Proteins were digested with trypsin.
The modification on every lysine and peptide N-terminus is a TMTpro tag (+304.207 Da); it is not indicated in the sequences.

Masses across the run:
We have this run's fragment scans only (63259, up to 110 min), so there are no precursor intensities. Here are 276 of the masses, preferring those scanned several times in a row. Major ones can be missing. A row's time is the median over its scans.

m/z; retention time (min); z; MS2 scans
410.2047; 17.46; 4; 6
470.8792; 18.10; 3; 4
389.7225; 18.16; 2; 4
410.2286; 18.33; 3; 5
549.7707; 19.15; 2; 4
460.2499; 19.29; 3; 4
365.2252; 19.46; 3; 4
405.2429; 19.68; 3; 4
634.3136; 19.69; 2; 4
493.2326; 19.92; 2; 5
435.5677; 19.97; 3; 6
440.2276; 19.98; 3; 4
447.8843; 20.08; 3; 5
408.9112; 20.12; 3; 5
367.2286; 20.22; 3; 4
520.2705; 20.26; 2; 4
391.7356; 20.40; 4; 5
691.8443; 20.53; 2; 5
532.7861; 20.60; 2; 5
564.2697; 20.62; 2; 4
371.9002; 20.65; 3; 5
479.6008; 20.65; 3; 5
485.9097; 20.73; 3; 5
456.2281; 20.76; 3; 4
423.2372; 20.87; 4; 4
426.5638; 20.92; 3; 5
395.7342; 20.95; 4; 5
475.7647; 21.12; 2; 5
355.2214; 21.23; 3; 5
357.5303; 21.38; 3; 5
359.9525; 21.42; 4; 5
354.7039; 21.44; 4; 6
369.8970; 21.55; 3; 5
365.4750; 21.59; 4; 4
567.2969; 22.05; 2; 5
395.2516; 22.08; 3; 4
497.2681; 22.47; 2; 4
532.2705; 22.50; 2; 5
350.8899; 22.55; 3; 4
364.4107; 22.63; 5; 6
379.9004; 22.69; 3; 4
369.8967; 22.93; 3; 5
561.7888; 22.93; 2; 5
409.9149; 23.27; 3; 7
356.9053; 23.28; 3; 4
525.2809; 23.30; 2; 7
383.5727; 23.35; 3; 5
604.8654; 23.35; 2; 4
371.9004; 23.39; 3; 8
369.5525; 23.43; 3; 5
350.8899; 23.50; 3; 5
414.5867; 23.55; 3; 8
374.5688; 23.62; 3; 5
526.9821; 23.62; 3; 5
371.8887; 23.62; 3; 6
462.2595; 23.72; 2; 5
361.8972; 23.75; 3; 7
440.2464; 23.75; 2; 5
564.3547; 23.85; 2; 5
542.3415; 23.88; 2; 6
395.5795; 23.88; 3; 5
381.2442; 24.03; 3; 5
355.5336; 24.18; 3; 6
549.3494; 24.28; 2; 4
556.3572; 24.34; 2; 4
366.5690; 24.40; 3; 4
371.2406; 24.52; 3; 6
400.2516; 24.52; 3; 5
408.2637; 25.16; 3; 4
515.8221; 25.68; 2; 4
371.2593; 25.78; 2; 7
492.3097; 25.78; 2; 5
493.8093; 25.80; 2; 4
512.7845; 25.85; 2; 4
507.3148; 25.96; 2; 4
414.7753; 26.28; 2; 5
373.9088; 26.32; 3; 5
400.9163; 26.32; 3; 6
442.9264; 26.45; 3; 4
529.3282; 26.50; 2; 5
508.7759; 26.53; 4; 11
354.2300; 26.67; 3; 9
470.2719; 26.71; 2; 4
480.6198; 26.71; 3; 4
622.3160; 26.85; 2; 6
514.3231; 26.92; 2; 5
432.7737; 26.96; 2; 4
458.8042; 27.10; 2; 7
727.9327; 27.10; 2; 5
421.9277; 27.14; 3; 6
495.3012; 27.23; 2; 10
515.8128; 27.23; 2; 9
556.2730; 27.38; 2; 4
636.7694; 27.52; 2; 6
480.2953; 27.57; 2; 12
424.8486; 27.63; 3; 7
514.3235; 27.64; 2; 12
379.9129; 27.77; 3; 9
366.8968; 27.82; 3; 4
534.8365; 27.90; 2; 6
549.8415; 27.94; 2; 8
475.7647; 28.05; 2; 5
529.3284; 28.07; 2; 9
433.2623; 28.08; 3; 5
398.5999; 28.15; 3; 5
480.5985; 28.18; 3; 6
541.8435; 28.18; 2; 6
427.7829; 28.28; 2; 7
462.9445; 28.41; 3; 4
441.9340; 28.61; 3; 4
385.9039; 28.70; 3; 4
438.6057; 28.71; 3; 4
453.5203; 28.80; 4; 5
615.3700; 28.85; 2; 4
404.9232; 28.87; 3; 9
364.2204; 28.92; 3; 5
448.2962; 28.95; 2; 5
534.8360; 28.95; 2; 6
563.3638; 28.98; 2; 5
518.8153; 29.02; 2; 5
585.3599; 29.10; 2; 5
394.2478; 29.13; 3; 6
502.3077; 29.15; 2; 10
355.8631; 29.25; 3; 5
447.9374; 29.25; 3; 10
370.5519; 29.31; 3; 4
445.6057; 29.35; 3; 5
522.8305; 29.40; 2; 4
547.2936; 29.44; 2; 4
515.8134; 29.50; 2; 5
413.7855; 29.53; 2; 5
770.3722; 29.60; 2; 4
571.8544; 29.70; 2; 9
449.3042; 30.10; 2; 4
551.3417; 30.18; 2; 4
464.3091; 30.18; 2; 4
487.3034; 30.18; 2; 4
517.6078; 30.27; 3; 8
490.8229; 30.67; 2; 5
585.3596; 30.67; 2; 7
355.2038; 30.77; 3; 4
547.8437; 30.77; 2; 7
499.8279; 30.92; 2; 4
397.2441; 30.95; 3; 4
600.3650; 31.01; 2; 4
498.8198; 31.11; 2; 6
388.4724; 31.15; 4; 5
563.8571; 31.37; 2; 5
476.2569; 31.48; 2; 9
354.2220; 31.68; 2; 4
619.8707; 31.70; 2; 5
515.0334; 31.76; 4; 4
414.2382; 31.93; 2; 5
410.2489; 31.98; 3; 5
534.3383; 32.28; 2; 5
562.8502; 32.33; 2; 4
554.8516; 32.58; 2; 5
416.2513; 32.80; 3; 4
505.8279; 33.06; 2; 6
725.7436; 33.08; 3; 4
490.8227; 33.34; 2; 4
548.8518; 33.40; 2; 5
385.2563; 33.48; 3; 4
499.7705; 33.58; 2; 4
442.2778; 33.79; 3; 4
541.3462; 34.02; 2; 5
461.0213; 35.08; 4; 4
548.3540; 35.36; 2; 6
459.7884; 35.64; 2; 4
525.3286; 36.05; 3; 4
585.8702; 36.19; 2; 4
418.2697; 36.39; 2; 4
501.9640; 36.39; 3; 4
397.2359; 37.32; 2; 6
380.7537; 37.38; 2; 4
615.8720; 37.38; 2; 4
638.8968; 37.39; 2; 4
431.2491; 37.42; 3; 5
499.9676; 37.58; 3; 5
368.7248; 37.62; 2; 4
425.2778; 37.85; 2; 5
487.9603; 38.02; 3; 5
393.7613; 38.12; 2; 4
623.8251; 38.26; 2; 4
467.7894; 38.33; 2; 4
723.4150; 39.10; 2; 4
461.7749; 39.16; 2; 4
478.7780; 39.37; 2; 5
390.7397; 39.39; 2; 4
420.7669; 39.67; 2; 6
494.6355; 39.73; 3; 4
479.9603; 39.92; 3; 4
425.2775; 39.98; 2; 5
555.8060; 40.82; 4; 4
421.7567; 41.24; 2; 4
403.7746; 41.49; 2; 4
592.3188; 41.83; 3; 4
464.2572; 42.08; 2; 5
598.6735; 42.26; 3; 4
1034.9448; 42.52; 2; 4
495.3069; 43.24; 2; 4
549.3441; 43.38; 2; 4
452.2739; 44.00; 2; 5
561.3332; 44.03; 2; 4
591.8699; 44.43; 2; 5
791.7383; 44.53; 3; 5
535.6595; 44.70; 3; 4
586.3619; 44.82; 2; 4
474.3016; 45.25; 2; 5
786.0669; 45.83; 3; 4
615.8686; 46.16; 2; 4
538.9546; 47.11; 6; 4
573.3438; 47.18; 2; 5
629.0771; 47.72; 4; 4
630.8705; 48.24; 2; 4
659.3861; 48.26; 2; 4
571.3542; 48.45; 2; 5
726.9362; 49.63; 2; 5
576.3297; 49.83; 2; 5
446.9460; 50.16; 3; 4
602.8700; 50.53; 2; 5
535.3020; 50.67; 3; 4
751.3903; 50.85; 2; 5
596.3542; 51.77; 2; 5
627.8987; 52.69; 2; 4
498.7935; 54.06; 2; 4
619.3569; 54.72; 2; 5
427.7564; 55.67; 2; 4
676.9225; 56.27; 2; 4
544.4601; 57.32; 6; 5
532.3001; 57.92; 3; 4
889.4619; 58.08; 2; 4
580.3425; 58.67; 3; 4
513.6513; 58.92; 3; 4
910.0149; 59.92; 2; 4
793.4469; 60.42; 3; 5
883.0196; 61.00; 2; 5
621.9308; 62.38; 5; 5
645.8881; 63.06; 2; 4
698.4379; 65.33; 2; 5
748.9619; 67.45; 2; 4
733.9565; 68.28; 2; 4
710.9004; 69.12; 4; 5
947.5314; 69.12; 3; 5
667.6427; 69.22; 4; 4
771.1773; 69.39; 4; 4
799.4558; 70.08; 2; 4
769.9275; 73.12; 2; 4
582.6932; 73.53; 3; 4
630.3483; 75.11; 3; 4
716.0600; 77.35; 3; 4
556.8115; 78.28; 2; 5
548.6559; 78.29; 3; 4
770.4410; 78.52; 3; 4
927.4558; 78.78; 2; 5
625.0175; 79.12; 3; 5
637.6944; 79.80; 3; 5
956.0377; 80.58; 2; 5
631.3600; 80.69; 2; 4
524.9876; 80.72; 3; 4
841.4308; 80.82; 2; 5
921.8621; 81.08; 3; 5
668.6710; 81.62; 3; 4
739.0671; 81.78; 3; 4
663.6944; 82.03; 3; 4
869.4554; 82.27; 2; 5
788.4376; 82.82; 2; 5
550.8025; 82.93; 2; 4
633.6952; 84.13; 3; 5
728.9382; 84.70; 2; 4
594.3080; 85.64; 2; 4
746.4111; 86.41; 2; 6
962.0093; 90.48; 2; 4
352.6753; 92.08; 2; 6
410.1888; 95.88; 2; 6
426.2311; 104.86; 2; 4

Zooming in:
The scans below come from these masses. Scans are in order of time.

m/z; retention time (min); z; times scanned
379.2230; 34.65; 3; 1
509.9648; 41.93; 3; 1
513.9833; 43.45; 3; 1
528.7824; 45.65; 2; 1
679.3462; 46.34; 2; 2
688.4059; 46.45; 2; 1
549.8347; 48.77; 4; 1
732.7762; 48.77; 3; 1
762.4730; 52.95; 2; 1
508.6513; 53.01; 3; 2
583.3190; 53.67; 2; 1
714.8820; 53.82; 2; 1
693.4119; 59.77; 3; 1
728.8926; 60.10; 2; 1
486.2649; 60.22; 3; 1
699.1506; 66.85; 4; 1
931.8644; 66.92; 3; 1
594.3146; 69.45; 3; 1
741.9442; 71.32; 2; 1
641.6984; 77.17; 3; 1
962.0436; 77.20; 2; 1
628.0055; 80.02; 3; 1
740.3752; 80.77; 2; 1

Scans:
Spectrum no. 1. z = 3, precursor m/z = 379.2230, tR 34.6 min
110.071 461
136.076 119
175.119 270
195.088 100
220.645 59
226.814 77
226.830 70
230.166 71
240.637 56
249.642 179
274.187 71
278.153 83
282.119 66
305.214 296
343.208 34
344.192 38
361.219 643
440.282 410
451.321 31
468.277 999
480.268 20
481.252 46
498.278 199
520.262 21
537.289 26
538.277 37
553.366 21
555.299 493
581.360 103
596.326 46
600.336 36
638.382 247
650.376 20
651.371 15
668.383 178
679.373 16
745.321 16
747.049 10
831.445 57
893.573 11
Assigned peaks: 110.071 (imm. H); 136.076 (imm. Y); 175.119 (y1); 195.088 (int GH); 240.637 (y4-H2O^2+); 249.642 (y4^2+); 274.187 (y2); 278.153 (y5^2+); 282.119 (int GHS); 305.214 (whole tag); 343.208 (y3-H2O); 344.192 (y3-NH3); 361.219 (y3); 440.282 (a1); 468.277 (b1); 480.268 (y4-H2O); 481.252 (y4-NH3); 498.278 (y4); 537.289 (y5-H2O); 538.277 (y5-NH3); 553.366 (a2); 555.299 (y5); 581.360 (b2); 638.382 (b3); 650.376 (y6-H2O); 668.383 (y6)
Top hit: YIGHSVR
P(correct): 0.99
Alternatives: none found

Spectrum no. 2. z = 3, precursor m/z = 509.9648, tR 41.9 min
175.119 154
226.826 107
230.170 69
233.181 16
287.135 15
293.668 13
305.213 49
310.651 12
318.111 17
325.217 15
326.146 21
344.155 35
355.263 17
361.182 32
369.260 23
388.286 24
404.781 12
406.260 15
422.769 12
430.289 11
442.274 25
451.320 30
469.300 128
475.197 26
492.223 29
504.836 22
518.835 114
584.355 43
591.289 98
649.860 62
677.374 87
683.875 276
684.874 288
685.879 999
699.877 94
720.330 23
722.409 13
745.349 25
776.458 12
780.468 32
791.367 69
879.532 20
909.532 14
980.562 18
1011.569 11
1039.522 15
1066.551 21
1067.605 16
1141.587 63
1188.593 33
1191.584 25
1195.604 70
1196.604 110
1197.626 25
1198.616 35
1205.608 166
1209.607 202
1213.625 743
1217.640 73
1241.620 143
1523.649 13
Assigned peaks: 175.119 (y1); 287.135 (y2-NH3); 305.213 (whole tag); 344.155 (y3-NH3); 361.182 (y3); 369.260 (b1^2+); 404.781 (b2^2+); 469.300 (b3^2+); 475.197 (y4-NH3); 492.223 (y4); 518.835 (b4^2+); 584.355 (b5^2+); 591.289 (y5); 720.330 (y6); 791.367 (y7)
Top hit: KAEVMGER
P(correct): 0.99
Alternatives: none found

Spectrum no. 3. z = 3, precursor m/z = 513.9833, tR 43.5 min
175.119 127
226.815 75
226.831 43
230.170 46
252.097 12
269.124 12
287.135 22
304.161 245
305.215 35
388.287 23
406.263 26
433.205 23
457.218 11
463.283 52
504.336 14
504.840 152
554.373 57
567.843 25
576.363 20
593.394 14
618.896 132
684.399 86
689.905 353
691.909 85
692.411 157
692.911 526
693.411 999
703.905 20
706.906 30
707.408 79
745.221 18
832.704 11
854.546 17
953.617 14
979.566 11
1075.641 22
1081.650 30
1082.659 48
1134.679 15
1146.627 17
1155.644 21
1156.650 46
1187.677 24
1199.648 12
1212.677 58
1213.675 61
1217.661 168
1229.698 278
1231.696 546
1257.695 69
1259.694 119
Assigned peaks: 175.119 (y1); 287.135 (y2-NH3); 304.161 (y2); 305.215 (whole tag); 406.263 (b1); 433.205 (y3); 463.283 (b2); 504.840 (b4^2+); 554.373 (b5^2+); 567.843 (y7^2+); 576.363 (b3); 618.896 (b6^2+); 1134.679 (y7)
Top hit: TGLKVEER
P(correct): 0.99
Alternatives: none found

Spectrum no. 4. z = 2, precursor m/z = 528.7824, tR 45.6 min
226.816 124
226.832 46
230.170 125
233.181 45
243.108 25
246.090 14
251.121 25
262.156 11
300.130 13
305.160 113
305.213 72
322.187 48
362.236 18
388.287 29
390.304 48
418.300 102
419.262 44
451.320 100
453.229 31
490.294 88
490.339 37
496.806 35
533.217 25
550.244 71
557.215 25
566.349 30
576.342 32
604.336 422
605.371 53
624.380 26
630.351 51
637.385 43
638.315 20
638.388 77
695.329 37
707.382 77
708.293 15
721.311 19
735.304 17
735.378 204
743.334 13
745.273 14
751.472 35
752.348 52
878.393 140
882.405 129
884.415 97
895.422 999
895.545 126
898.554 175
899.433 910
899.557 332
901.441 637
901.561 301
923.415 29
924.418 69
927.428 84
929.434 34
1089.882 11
Assigned peaks: 305.160 (y2-NH3); 305.213 (whole tag); 322.187 (y2); 362.236 (b1); 419.262 (b2); 453.229 (y3); 490.294 (b3); 550.244 (y4-NH3); 576.342 (a4); 604.336 (b4); 638.315 (y5); 695.329 (y6); 707.382 (a5); 735.378 (b5)
Top hit: GGANMFR
P(correct): 0.98
Alternatives: none found

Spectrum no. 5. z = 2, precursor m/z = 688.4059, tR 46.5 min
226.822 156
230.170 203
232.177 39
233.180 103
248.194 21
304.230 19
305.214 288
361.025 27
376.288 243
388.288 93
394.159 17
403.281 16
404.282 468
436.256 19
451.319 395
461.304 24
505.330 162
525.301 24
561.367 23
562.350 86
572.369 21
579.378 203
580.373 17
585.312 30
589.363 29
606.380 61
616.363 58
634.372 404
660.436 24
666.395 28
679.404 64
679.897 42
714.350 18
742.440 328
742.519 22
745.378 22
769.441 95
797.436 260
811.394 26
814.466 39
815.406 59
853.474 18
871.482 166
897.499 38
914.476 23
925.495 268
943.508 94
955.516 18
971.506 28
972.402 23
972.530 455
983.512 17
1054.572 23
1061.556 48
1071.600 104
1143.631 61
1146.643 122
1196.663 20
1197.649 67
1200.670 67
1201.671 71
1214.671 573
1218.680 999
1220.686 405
Assigned peaks: 305.214 (whole tag); 376.288 (a1); 404.282 (b1); 451.319 (y1); 505.330 (b2); 562.350 (b3); 679.404 (p-H2O^2+); 679.897 (p-NH3^2+); 797.436 (y4-NH3); 814.466 (y4); 853.474 (y5-H2O); 871.482 (y5); 897.499 (a6); 925.495 (b6); 972.530 (y6)
Top hit: VTGFSEK
P(correct): 0.75
Alternatives: none found

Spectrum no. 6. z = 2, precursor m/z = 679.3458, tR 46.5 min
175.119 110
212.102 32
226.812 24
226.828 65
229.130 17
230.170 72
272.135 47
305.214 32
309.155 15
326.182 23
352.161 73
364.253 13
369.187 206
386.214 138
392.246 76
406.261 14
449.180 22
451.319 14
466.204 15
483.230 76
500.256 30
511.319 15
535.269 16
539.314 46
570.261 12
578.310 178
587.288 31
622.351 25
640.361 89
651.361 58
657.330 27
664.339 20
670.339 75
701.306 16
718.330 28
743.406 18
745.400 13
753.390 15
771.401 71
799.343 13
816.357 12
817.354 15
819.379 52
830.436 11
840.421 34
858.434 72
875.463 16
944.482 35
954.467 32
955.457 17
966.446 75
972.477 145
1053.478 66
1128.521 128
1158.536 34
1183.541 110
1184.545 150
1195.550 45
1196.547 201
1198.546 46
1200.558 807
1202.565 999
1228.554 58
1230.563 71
Assigned peaks: 175.119 (y1); 272.135 (y2-NH3); 305.214 (whole tag); 364.253 (a1); 369.187 (y3-NH3); 386.214 (y3); 392.246 (b1); 483.230 (y4-NH3); 500.256 (y4); 511.319 (a2); 539.314 (b2); 570.261 (y5-NH3); 587.288 (y5); 622.351 (b3-H2O); 640.361 (b3); 670.339 (p-H2O^2+); 701.306 (y6-NH3); 718.330 (y6); 743.406 (a4); 753.390 (b4-H2O); 771.401 (b4); 819.379 (y7); 830.436 (a5); 840.421 (b5-H2O); 858.434 (b5); 944.482 (a6); 954.467 (b6-H2O); 955.457 (b6-NH3); 966.446 (y8); 972.477 (b6)
Top hit: SFTMSNPNR
P(correct): 0.99
Alternatives: none found

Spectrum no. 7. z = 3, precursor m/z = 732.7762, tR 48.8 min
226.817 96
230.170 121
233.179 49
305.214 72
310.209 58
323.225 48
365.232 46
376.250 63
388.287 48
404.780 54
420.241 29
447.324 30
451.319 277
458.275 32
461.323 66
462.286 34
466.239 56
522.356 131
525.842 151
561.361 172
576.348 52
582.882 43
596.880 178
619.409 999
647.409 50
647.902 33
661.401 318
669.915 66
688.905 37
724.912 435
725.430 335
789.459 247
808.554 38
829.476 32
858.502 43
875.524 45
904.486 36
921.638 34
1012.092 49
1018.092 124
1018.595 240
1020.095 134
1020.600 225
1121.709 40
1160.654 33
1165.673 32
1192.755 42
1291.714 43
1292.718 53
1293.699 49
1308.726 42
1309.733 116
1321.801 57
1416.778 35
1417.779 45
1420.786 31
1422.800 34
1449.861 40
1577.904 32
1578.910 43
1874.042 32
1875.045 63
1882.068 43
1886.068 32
Assigned peaks: 305.214 (whole tag); 310.209 (y3^2+); 376.250 (b1); 404.780 (b2^2+); 451.319 (y1); 461.323 (b3^2+); 522.356 (y2); 525.842 (b4^2+); 561.361 (b5^2+); 596.880 (b6^2+); 619.409 (y3); 661.401 (b7^2+); 725.430 (b8^2+); 789.459 (b9^2+); 808.554 (b2); 829.476 (b10-NH3^2+); 858.502 (y5-NH3); 875.524 (y5); 921.638 (b3); 1121.709 (b5); 1192.755 (b6); 1321.801 (b7); 1449.861 (b8); 1577.904 (b9); 1578.910 (b9 M+1)
Top hit: AKIEAAEQQPAK
P(correct): 0.99
Alternatives: none found

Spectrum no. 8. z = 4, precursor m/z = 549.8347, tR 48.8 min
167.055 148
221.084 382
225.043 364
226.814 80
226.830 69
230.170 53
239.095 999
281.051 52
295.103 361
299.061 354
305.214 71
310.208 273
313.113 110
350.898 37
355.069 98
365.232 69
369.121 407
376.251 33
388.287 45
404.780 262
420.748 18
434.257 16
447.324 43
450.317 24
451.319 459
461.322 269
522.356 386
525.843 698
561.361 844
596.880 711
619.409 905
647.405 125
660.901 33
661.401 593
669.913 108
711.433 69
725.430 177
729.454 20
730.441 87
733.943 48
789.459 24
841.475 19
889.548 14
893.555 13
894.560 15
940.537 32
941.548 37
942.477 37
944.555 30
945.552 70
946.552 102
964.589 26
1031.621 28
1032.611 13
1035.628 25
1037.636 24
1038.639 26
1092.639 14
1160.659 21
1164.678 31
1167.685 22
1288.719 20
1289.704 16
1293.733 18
The same neutral mass as scan 7, at another charge and at about the same time. The peaks in common include scan 7's b6^2+, b7^2+, b8^2+, b9^2+, y1, y2, y3 and y3^2+.
Assigned peaks: 305.214 (whole tag); 310.208 (y3^2+); 376.251 (b1); 404.780 (b2^2+); 451.319 (y1); 461.322 (b3^2+); 522.356 (y2); 525.843 (b4^2+); 561.361 (b5^2+); 596.880 (b6^2+); 619.409 (y3); 661.401 (b7^2+); 725.430 (b8^2+); 729.454 (y4-H2O); 730.441 (y4-NH3); 789.459 (b9^2+)
Top hit: AKIEAAEQQPAK
P(correct): 0.99
Alternatives: none found

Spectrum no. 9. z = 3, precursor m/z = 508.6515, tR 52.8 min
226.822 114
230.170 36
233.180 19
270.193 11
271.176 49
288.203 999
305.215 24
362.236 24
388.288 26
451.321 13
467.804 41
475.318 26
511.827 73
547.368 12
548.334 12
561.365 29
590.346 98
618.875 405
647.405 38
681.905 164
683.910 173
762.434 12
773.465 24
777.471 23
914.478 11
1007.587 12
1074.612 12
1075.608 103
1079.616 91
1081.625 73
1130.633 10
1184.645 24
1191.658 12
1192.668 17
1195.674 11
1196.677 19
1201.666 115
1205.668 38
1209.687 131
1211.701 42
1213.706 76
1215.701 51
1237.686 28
Assigned peaks: 270.193 (y2-H2O); 271.176 (y2-NH3); 288.203 (y2); 305.215 (whole tag); 362.236 (b1); 467.804 (y5^2+); 475.318 (b2); 511.827 (b4^2+); 548.334 (int DK); 561.365 (b5^2+); 590.346 (b3); 618.875 (b6^2+); 647.405 (int DKV); 762.434 (int DKVD)
Top hit: GIDKVDIR
P(correct): 0.99
Alternatives: none found

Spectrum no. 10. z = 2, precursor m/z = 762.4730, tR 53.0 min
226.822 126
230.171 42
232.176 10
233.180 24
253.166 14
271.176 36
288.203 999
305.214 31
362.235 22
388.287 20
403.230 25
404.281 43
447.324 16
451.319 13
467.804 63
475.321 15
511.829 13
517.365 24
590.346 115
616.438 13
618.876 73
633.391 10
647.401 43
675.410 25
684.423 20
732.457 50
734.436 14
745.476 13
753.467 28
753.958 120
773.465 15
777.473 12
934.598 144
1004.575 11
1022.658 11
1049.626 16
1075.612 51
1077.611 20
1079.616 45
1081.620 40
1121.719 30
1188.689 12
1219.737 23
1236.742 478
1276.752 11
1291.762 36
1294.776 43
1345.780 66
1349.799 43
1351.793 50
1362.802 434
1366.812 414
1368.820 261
The same neutral mass as scan 9, at another charge and at about the same time. Recurring here: scan 9's b1, b2, b3, b4^2+, b6^2+, y2 and y5^2+.
Assigned peaks: 271.176 (y2-NH3); 288.203 (y2); 305.214 (whole tag); 362.235 (b1); 403.230 (y3); 447.324 (a2); 467.804 (y5^2+); 475.321 (b2); 511.829 (b4^2+); 590.346 (b3); 618.876 (b6^2+); 647.401 (int DKV); 675.410 (b7^2+); 753.467 (p-H2O^2+); 753.958 (p-NH3^2+); 934.598 (y5); 1022.658 (b4); 1049.626 (y6); 1121.719 (b5); 1236.742 (b6)
Top hit: GIDKVDIR
P(correct): 0.99
Alternatives: none found

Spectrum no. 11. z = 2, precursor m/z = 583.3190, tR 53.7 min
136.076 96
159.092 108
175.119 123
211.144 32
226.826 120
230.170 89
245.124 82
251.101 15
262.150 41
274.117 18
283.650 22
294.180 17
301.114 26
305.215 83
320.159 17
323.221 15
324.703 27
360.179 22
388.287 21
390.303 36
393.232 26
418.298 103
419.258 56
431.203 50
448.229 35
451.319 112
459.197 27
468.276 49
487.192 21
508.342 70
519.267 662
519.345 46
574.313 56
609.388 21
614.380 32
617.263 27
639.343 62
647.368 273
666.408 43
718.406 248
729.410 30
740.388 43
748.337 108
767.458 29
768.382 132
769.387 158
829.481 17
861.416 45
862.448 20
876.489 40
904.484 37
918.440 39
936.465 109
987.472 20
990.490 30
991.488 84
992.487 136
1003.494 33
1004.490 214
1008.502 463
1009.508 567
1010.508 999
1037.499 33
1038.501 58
Assigned peaks: 159.092 (imm. W); 175.119 (y1); 245.124 (y2-NH3); 262.150 (y2); 301.114 (int GGDA); 305.215 (whole tag); 390.303 (a1); 418.298 (b1); 431.203 (y3-NH3); 448.229 (y3); 519.267 (y4); 574.313 (p-H2O^2+); 617.263 (y5-NH3); 647.368 (b4); 718.406 (b5); 748.337 (y7); 876.489 (a6); 904.484 (b6)
Top hit: LGGDAWSR
P(correct): 0.98
Alternatives: none found
Probable co-eluting peptide: YNGEPLTGTGK/3 at m/z 582.33, with 451.319 (y1); 508.342 (y2); 609.388 (y3); 639.343 (b3); 666.408 (y4); 767.458 (y5); 768.382 (b4)

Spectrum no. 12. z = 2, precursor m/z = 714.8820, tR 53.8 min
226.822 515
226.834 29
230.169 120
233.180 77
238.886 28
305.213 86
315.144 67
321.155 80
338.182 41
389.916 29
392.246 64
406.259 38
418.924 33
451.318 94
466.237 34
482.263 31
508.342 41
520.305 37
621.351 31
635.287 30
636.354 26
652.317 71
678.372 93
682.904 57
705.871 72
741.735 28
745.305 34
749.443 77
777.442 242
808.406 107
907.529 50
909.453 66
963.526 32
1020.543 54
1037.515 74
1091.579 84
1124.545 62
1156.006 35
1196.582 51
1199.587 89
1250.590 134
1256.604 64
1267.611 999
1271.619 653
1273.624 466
Assigned peaks: 305.213 (whole tag); 315.144 (int WGA); 321.155 (y2-NH3); 338.182 (y2); 392.246 (b1); 466.237 (y4); 520.305 (b2); 621.351 (b3); 635.287 (y5-NH3); 652.317 (y5); 678.372 (b4); 705.871 (p-H2O^2+); 749.443 (a5); 777.442 (b5); 808.406 (y7); 909.453 (y8); 963.526 (b6); 1020.543 (b7); 1037.515 (y9); 1091.579 (b8)
Top hit: SQTGVWGAYR
P(correct): 0.99
Alternatives: none found

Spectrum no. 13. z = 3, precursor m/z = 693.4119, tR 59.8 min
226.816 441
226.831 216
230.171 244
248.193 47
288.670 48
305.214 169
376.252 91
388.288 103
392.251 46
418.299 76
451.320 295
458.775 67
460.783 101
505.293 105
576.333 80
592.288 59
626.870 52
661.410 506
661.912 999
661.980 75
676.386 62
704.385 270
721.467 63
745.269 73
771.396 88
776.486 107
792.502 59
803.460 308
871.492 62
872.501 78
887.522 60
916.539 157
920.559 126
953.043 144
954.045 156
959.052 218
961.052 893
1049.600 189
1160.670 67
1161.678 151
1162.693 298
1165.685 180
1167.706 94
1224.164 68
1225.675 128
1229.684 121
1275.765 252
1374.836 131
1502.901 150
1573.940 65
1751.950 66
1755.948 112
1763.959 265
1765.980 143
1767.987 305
Assigned peaks: 305.214 (whole tag); 376.252 (b1); 460.783 (y5^2+); 505.293 (b2); 576.333 (b3); 704.385 (b4); 721.467 (y3); 792.502 (y4); 803.460 (b5); 916.539 (b6); 920.559 (y5); 1049.600 (y6); 1162.693 (y7); 1275.765 (y8); 1374.836 (y9); 1502.901 (y10); 1573.940 (y11)
Top hit: AEAQVIIEQANKR
P(correct): 0.99
Alternatives: none found

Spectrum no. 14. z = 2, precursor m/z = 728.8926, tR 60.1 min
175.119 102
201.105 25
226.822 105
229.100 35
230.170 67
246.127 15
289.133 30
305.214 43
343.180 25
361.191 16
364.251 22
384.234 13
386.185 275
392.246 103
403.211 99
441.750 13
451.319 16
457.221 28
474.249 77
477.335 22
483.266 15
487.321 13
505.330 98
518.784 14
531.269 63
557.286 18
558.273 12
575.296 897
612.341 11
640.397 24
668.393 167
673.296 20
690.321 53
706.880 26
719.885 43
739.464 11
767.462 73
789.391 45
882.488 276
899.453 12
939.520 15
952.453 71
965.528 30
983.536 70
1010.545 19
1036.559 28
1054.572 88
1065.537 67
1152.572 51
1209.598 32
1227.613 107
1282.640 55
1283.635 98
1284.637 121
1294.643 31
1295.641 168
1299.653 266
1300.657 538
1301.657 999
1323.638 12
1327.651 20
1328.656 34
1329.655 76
Assigned peaks: 175.119 (y1); 201.105 (int PM-CO); 229.100 (int PM); 289.133 (y2-NH3); 305.214 (whole tag); 364.251 (a1); 386.185 (y3-NH3); 392.246 (b1); 403.211 (y3); 457.221 (y4-NH3); 474.249 (y4); 477.335 (a2); 487.321 (b2-H2O); 505.330 (b2); 557.286 (y5-H2O); 558.273 (y5-NH3); 575.296 (y5); 640.397 (a3); 668.393 (b3); 673.296 (y6-NH3); 690.321 (y6); 719.885 (p-H2O^2+); 739.464 (a4); 767.462 (b4); 789.391 (y7); 882.488 (b5); 952.453 (y8); 965.528 (b6-H2O); 983.536 (b6); 1036.559 (b7-H2O); 1054.572 (b7); 1065.537 (y9)
Top hit: SLYVDTAPMR
P(correct): 0.99
Alternatives: none found

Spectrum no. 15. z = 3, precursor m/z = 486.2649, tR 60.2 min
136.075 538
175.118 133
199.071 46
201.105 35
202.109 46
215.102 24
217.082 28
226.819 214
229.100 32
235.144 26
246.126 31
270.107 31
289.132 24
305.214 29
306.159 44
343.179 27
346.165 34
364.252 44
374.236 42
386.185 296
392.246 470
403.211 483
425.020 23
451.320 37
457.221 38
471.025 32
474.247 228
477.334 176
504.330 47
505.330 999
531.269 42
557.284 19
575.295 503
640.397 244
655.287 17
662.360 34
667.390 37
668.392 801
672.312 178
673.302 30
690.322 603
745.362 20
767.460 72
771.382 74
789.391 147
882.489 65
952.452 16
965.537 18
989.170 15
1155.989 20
The same neutral mass as scan 14, at another charge and at about the same time. Recurring here: scan 14's b5, y1, y3, y4, y5, y6, y7 and y8.
Assigned peaks: 136.075 (imm. Y); 175.118 (y1); 199.071 (int DT-H2O); 201.105 (int PM-CO); 202.109 (y3^2+); 215.102 (int VD); 217.082 (int DT); 229.100 (int PM); 289.132 (y2-NH3); 305.214 (whole tag); 306.159 (y2); 364.252 (a1); 386.185 (y3-NH3); 392.246 (b1); 403.211 (y3); 457.221 (y4-NH3); 474.247 (y4); 477.334 (a2); 505.330 (b2); 557.284 (y5-H2O); 575.295 (y5); 640.397 (a3); 668.392 (b3); 672.312 (y6-H2O); 673.302 (y6-NH3); 690.322 (y6); 767.460 (b4); 771.382 (y7-H2O); 789.391 (y7); 882.489 (b5); 952.452 (y8)
Top hit: SLYVDTAPMR
P(correct): 0.99
Alternatives: none found

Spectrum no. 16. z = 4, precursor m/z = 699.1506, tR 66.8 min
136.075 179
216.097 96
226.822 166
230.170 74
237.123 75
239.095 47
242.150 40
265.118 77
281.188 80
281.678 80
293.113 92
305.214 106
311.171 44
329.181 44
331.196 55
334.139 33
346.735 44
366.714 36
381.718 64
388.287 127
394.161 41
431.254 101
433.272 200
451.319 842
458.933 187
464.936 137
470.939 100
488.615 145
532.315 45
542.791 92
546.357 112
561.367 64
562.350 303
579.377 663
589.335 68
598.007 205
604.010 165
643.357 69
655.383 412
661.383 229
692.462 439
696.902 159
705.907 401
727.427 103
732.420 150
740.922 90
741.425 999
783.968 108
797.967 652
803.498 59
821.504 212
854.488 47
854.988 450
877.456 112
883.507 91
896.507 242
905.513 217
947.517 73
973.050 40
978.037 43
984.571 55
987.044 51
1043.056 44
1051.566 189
Assigned peaks: 136.075 (imm. Y); 216.097 (int NT); 237.123 (int TY-CO); 242.150 (int LQ); 265.118 (int TY); 281.678 (y2-NH3^2+); 293.113 (int YE); 305.214 (whole tag); 311.171 (int LNT-H2O); 329.181 (int LNT); 346.735 (y3^2+); 394.161 (int TYE); 433.272 (b1); 451.319 (y1); 546.357 (b2); 561.367 (y2-H2O); 562.350 (y2-NH3); 579.377 (y2); 655.383 (b6^2+); 661.383 (b3); 692.462 (y3); 696.902 (b7-H2O^2+); 705.907 (b7^2+); 732.420 (b8-H2O^2+); 741.425 (b8^2+); 797.967 (b9^2+); 803.498 (y4-H2O); 821.504 (y4); 854.988 (b10^2+); 877.456 (b5); 896.507 (b11-H2O^2+); 905.513 (b11^2+); 978.037 (b12-H2O^2+); 984.571 (y5); 987.044 (b12^2+); 1043.056 (b13-NH3^2+); 1051.566 (b13^2+)
Top hit: QLDTDKTALNTYELQK
P(correct): 0.99
Alternatives: none found

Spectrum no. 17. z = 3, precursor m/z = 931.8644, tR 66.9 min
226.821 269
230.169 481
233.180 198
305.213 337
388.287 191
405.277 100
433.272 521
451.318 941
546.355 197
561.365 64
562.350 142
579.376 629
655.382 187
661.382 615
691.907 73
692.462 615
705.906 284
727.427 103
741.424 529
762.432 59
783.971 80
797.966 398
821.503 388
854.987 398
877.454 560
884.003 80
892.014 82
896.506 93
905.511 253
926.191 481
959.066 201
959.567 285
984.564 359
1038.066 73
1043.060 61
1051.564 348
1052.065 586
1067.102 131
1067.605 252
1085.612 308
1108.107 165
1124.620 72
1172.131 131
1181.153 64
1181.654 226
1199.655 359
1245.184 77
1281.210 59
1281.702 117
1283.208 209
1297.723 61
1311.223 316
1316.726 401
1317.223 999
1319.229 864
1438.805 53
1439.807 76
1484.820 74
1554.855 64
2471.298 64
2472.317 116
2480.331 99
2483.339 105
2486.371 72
Same neutral mass as scan 16, in a different charge state and at about the same time. The peaks in common include scan 16's b10^2+, b11^2+, b13^2+, y1, y2, y3, y4 and y5.
Assigned peaks: 305.213 (whole tag); 405.277 (a1); 433.272 (b1); 451.318 (y1); 546.355 (b2); 561.365 (y2-H2O); 562.350 (y2-NH3); 579.376 (y2); 655.382 (b6^2+); 661.382 (b3); 692.462 (y3); 705.906 (b7^2+); 741.424 (b8^2+); 762.432 (b4); 797.966 (b9^2+); 821.503 (y4); 854.987 (b10^2+); 877.454 (b5); 896.506 (b11-H2O^2+); 905.511 (b11^2+); 926.191 (p-NH3^3+); 959.066 (y11^2+); 959.567 (y11^2+ M+1); 984.564 (y5); 1051.564 (b13^2+); 1052.065 (b13^2+ M+1); 1067.102 (y13^2+); 1067.605 (y6-H2O); 1085.612 (y6); 1108.107 (b14^2+); 1124.620 (y14^2+); 1172.131 (b15^2+); 1181.153 (y15^2+); 1181.654 (y7-H2O); 1199.655 (y7); 1484.820 (y10)
Top hit: QLDTDKTALNTYELQK
P(correct): 0.99
Alternatives: none found

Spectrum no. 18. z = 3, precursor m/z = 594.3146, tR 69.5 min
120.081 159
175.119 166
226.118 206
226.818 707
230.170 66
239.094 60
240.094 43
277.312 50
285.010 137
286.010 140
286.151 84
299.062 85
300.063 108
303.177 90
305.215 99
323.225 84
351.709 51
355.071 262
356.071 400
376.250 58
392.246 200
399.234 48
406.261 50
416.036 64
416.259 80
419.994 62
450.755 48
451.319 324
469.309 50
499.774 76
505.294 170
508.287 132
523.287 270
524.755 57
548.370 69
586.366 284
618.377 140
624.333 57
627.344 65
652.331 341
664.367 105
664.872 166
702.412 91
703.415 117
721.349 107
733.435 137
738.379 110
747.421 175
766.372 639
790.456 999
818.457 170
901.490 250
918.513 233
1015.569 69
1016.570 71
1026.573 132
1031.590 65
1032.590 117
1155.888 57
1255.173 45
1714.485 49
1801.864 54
Assigned peaks: 120.081 (imm. F); 175.119 (y1); 226.118 (int PQ); 286.151 (y2-NH3); 303.177 (y2); 305.215 (whole tag); 392.246 (b1); 399.234 (y3-NH3); 416.259 (y3); 499.774 (y9-NH3^2+); 508.287 (y9^2+); 523.287 (b2); 586.366 (y5); 624.333 (a3); 652.331 (b3); 733.435 (y6); 738.379 (a4); 766.372 (b4); 790.456 (y7); 901.490 (y8-NH3); 918.513 (y8); 1015.569 (y9); 1016.570 (y9 M+1)
Top hit: SMENPQGFGLLQR
P(correct): 0.99
Alternatives: none found

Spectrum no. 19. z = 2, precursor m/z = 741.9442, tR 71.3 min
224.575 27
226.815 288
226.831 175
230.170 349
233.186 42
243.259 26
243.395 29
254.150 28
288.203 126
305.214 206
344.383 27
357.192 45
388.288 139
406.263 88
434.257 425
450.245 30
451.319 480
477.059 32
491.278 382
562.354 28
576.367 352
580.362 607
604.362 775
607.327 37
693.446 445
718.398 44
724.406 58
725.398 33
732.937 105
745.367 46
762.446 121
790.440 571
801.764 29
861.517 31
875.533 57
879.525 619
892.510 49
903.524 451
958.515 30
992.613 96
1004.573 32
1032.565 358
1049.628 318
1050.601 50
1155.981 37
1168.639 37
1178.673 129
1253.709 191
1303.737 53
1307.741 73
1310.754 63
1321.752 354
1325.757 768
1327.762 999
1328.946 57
Assigned peaks: 305.214 (whole tag); 357.192 (int GIW); 406.263 (a1); 434.257 (b1); 451.319 (y1); 491.278 (b2); 562.354 (y2-H2O); 576.367 (a3); 580.362 (y2); 604.362 (b3); 693.446 (y3); 732.937 (p-H2O^2+); 762.446 (a4); 790.440 (b4); 861.517 (y4-H2O); 875.533 (a5); 879.525 (y4); 903.524 (b5); 992.613 (y5); 1004.573 (a6); 1032.565 (b6); 1049.628 (y6)
Top hit: EGIWIEK
P(correct): 0.99
Alternatives: none found

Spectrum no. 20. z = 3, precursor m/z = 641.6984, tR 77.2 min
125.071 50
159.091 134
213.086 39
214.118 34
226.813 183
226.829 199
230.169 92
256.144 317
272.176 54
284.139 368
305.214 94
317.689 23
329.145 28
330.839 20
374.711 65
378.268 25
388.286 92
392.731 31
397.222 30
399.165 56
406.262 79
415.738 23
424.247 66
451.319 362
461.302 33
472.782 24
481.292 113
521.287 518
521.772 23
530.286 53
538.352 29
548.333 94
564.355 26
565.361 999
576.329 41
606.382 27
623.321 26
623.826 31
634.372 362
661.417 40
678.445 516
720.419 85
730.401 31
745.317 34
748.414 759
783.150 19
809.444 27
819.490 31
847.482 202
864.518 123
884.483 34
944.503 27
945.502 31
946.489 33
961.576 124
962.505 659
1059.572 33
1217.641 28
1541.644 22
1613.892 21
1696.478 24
Assigned peaks: 159.091 (imm. W); 213.086 (int DP); 214.118 (int NV); 256.144 (int PW-CO); 284.139 (int PW); 305.214 (whole tag); 329.145 (int NVD); 378.268 (a1); 397.222 (int PWI); 399.165 (int DPW); 406.262 (b1); 451.319 (y1); 472.782 (y5-NH3^2+); 481.292 (y5^2+); 521.287 (b2); 548.333 (y2-NH3); 565.361 (y2); 606.382 (a3); 634.372 (b3); 661.417 (y3-NH3); 678.445 (y3); 720.419 (a4); 730.401 (b4-H2O); 748.414 (b4); 819.490 (a5); 847.482 (b5); 864.518 (y4); 944.503 (b6-H2O); 945.502 (b6-H2O M+1); 961.576 (y5); 962.505 (b6)
Top hit: TDLNVDPWINK
P(correct): 0.99
Alternatives: none found

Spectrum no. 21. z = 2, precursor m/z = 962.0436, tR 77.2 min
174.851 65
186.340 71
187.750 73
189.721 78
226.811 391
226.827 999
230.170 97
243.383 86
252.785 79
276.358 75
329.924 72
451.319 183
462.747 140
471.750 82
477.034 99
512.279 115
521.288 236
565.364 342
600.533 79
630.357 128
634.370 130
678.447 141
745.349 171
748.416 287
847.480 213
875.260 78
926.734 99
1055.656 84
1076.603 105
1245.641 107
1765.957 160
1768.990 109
Same neutral mass as scan 20, at another charge and at about the same time. Recurring here: scan 20's b2, b3, b4, b5, y1, y2 and y3.
Assigned peaks: 451.319 (y1); 521.288 (b2); 565.364 (y2); 634.370 (b3); 678.447 (y3); 748.416 (b4); 847.480 (b5); 1076.603 (y6); 1245.641 (b8)
Top hit: TDLNVDPWINK
P(correct): 0.99
Alternatives: none found

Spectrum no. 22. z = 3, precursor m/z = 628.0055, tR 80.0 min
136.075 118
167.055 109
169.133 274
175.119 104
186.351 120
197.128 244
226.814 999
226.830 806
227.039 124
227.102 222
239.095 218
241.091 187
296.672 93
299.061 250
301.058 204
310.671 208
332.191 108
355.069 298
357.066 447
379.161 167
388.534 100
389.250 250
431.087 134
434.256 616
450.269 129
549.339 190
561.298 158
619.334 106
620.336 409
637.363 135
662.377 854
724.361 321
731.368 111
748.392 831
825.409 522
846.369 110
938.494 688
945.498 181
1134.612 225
Assigned peaks: 136.075 (imm. Y); 175.119 (y1); 389.250 (y3); 434.256 (b1); 561.298 (y5); 620.336 (b2); 724.361 (y6); 731.368 (b3-NH3); 748.392 (b3); 825.409 (y7); 938.494 (y8); 1134.612 (y10)
Top hit: EWQPVLTYGDLTR
P(correct): 0.99
Alternatives: none found

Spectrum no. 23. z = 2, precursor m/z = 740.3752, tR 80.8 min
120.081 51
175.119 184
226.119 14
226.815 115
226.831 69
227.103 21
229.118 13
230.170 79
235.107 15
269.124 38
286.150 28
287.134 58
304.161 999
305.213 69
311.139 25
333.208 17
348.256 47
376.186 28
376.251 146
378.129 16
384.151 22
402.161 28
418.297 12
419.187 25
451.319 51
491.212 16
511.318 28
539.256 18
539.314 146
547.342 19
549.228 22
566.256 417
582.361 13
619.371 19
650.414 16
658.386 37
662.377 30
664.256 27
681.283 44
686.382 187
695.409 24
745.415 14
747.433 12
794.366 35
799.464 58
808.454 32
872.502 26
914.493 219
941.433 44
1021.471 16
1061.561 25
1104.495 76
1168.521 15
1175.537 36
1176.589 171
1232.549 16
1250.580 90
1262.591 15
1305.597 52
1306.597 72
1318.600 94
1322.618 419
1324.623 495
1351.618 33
Assigned peaks: 120.081 (imm. F); 175.119 (y1); 229.118 (int LD); 286.150 (y2-H2O); 287.134 (y2-NH3); 304.161 (y2); 305.213 (whole tag); 311.139 (int YF); 348.256 (a1); 376.186 (int FLD); 376.251 (b1); 378.129 (int DFD); 402.161 (y3-NH3); 419.187 (y3); 491.212 (int LDFD); 511.318 (a2); 539.314 (b2); 549.228 (y4-NH3); 566.256 (y4); 658.386 (a3); 664.256 (y5-NH3); 681.283 (y5); 686.382 (b3); 794.366 (y6); 799.464 (b4); 914.493 (b5); 941.433 (y7); 1061.561 (b6); 1104.495 (y8); 1176.589 (b7)
Top hit: AYFLDFDER
P(correct): 0.99
Alternatives: none found

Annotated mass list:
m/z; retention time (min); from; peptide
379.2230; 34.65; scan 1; YIGHSVR
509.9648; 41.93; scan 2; KAEVMGER
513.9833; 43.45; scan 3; TGLKVEER
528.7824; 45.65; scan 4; GGANMFR
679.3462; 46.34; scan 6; SFTMSNPNR
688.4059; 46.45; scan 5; VTGFSEK (uncertain)
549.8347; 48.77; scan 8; AKIEAAEQQPAK
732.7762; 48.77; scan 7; AKIEAAEQQPAK
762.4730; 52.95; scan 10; GIDKVDIR
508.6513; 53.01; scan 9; GIDKVDIR
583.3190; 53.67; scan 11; LGGDAWSR
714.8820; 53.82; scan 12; SQTGVWGAYR
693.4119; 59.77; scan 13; AEAQVIIEQANKR
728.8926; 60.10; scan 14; SLYVDTAPMR
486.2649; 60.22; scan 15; SLYVDTAPMR
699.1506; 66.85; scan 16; QLDTDKTALNTYELQK
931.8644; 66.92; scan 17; QLDTDKTALNTYELQK
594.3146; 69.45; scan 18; SMENPQGFGLLQR
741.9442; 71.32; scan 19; EGIWIEK
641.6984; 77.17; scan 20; TDLNVDPWINK
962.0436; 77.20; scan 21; TDLNVDPWINK
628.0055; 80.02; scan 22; EWQPVLTYGDLTR
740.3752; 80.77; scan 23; AYFLDFDER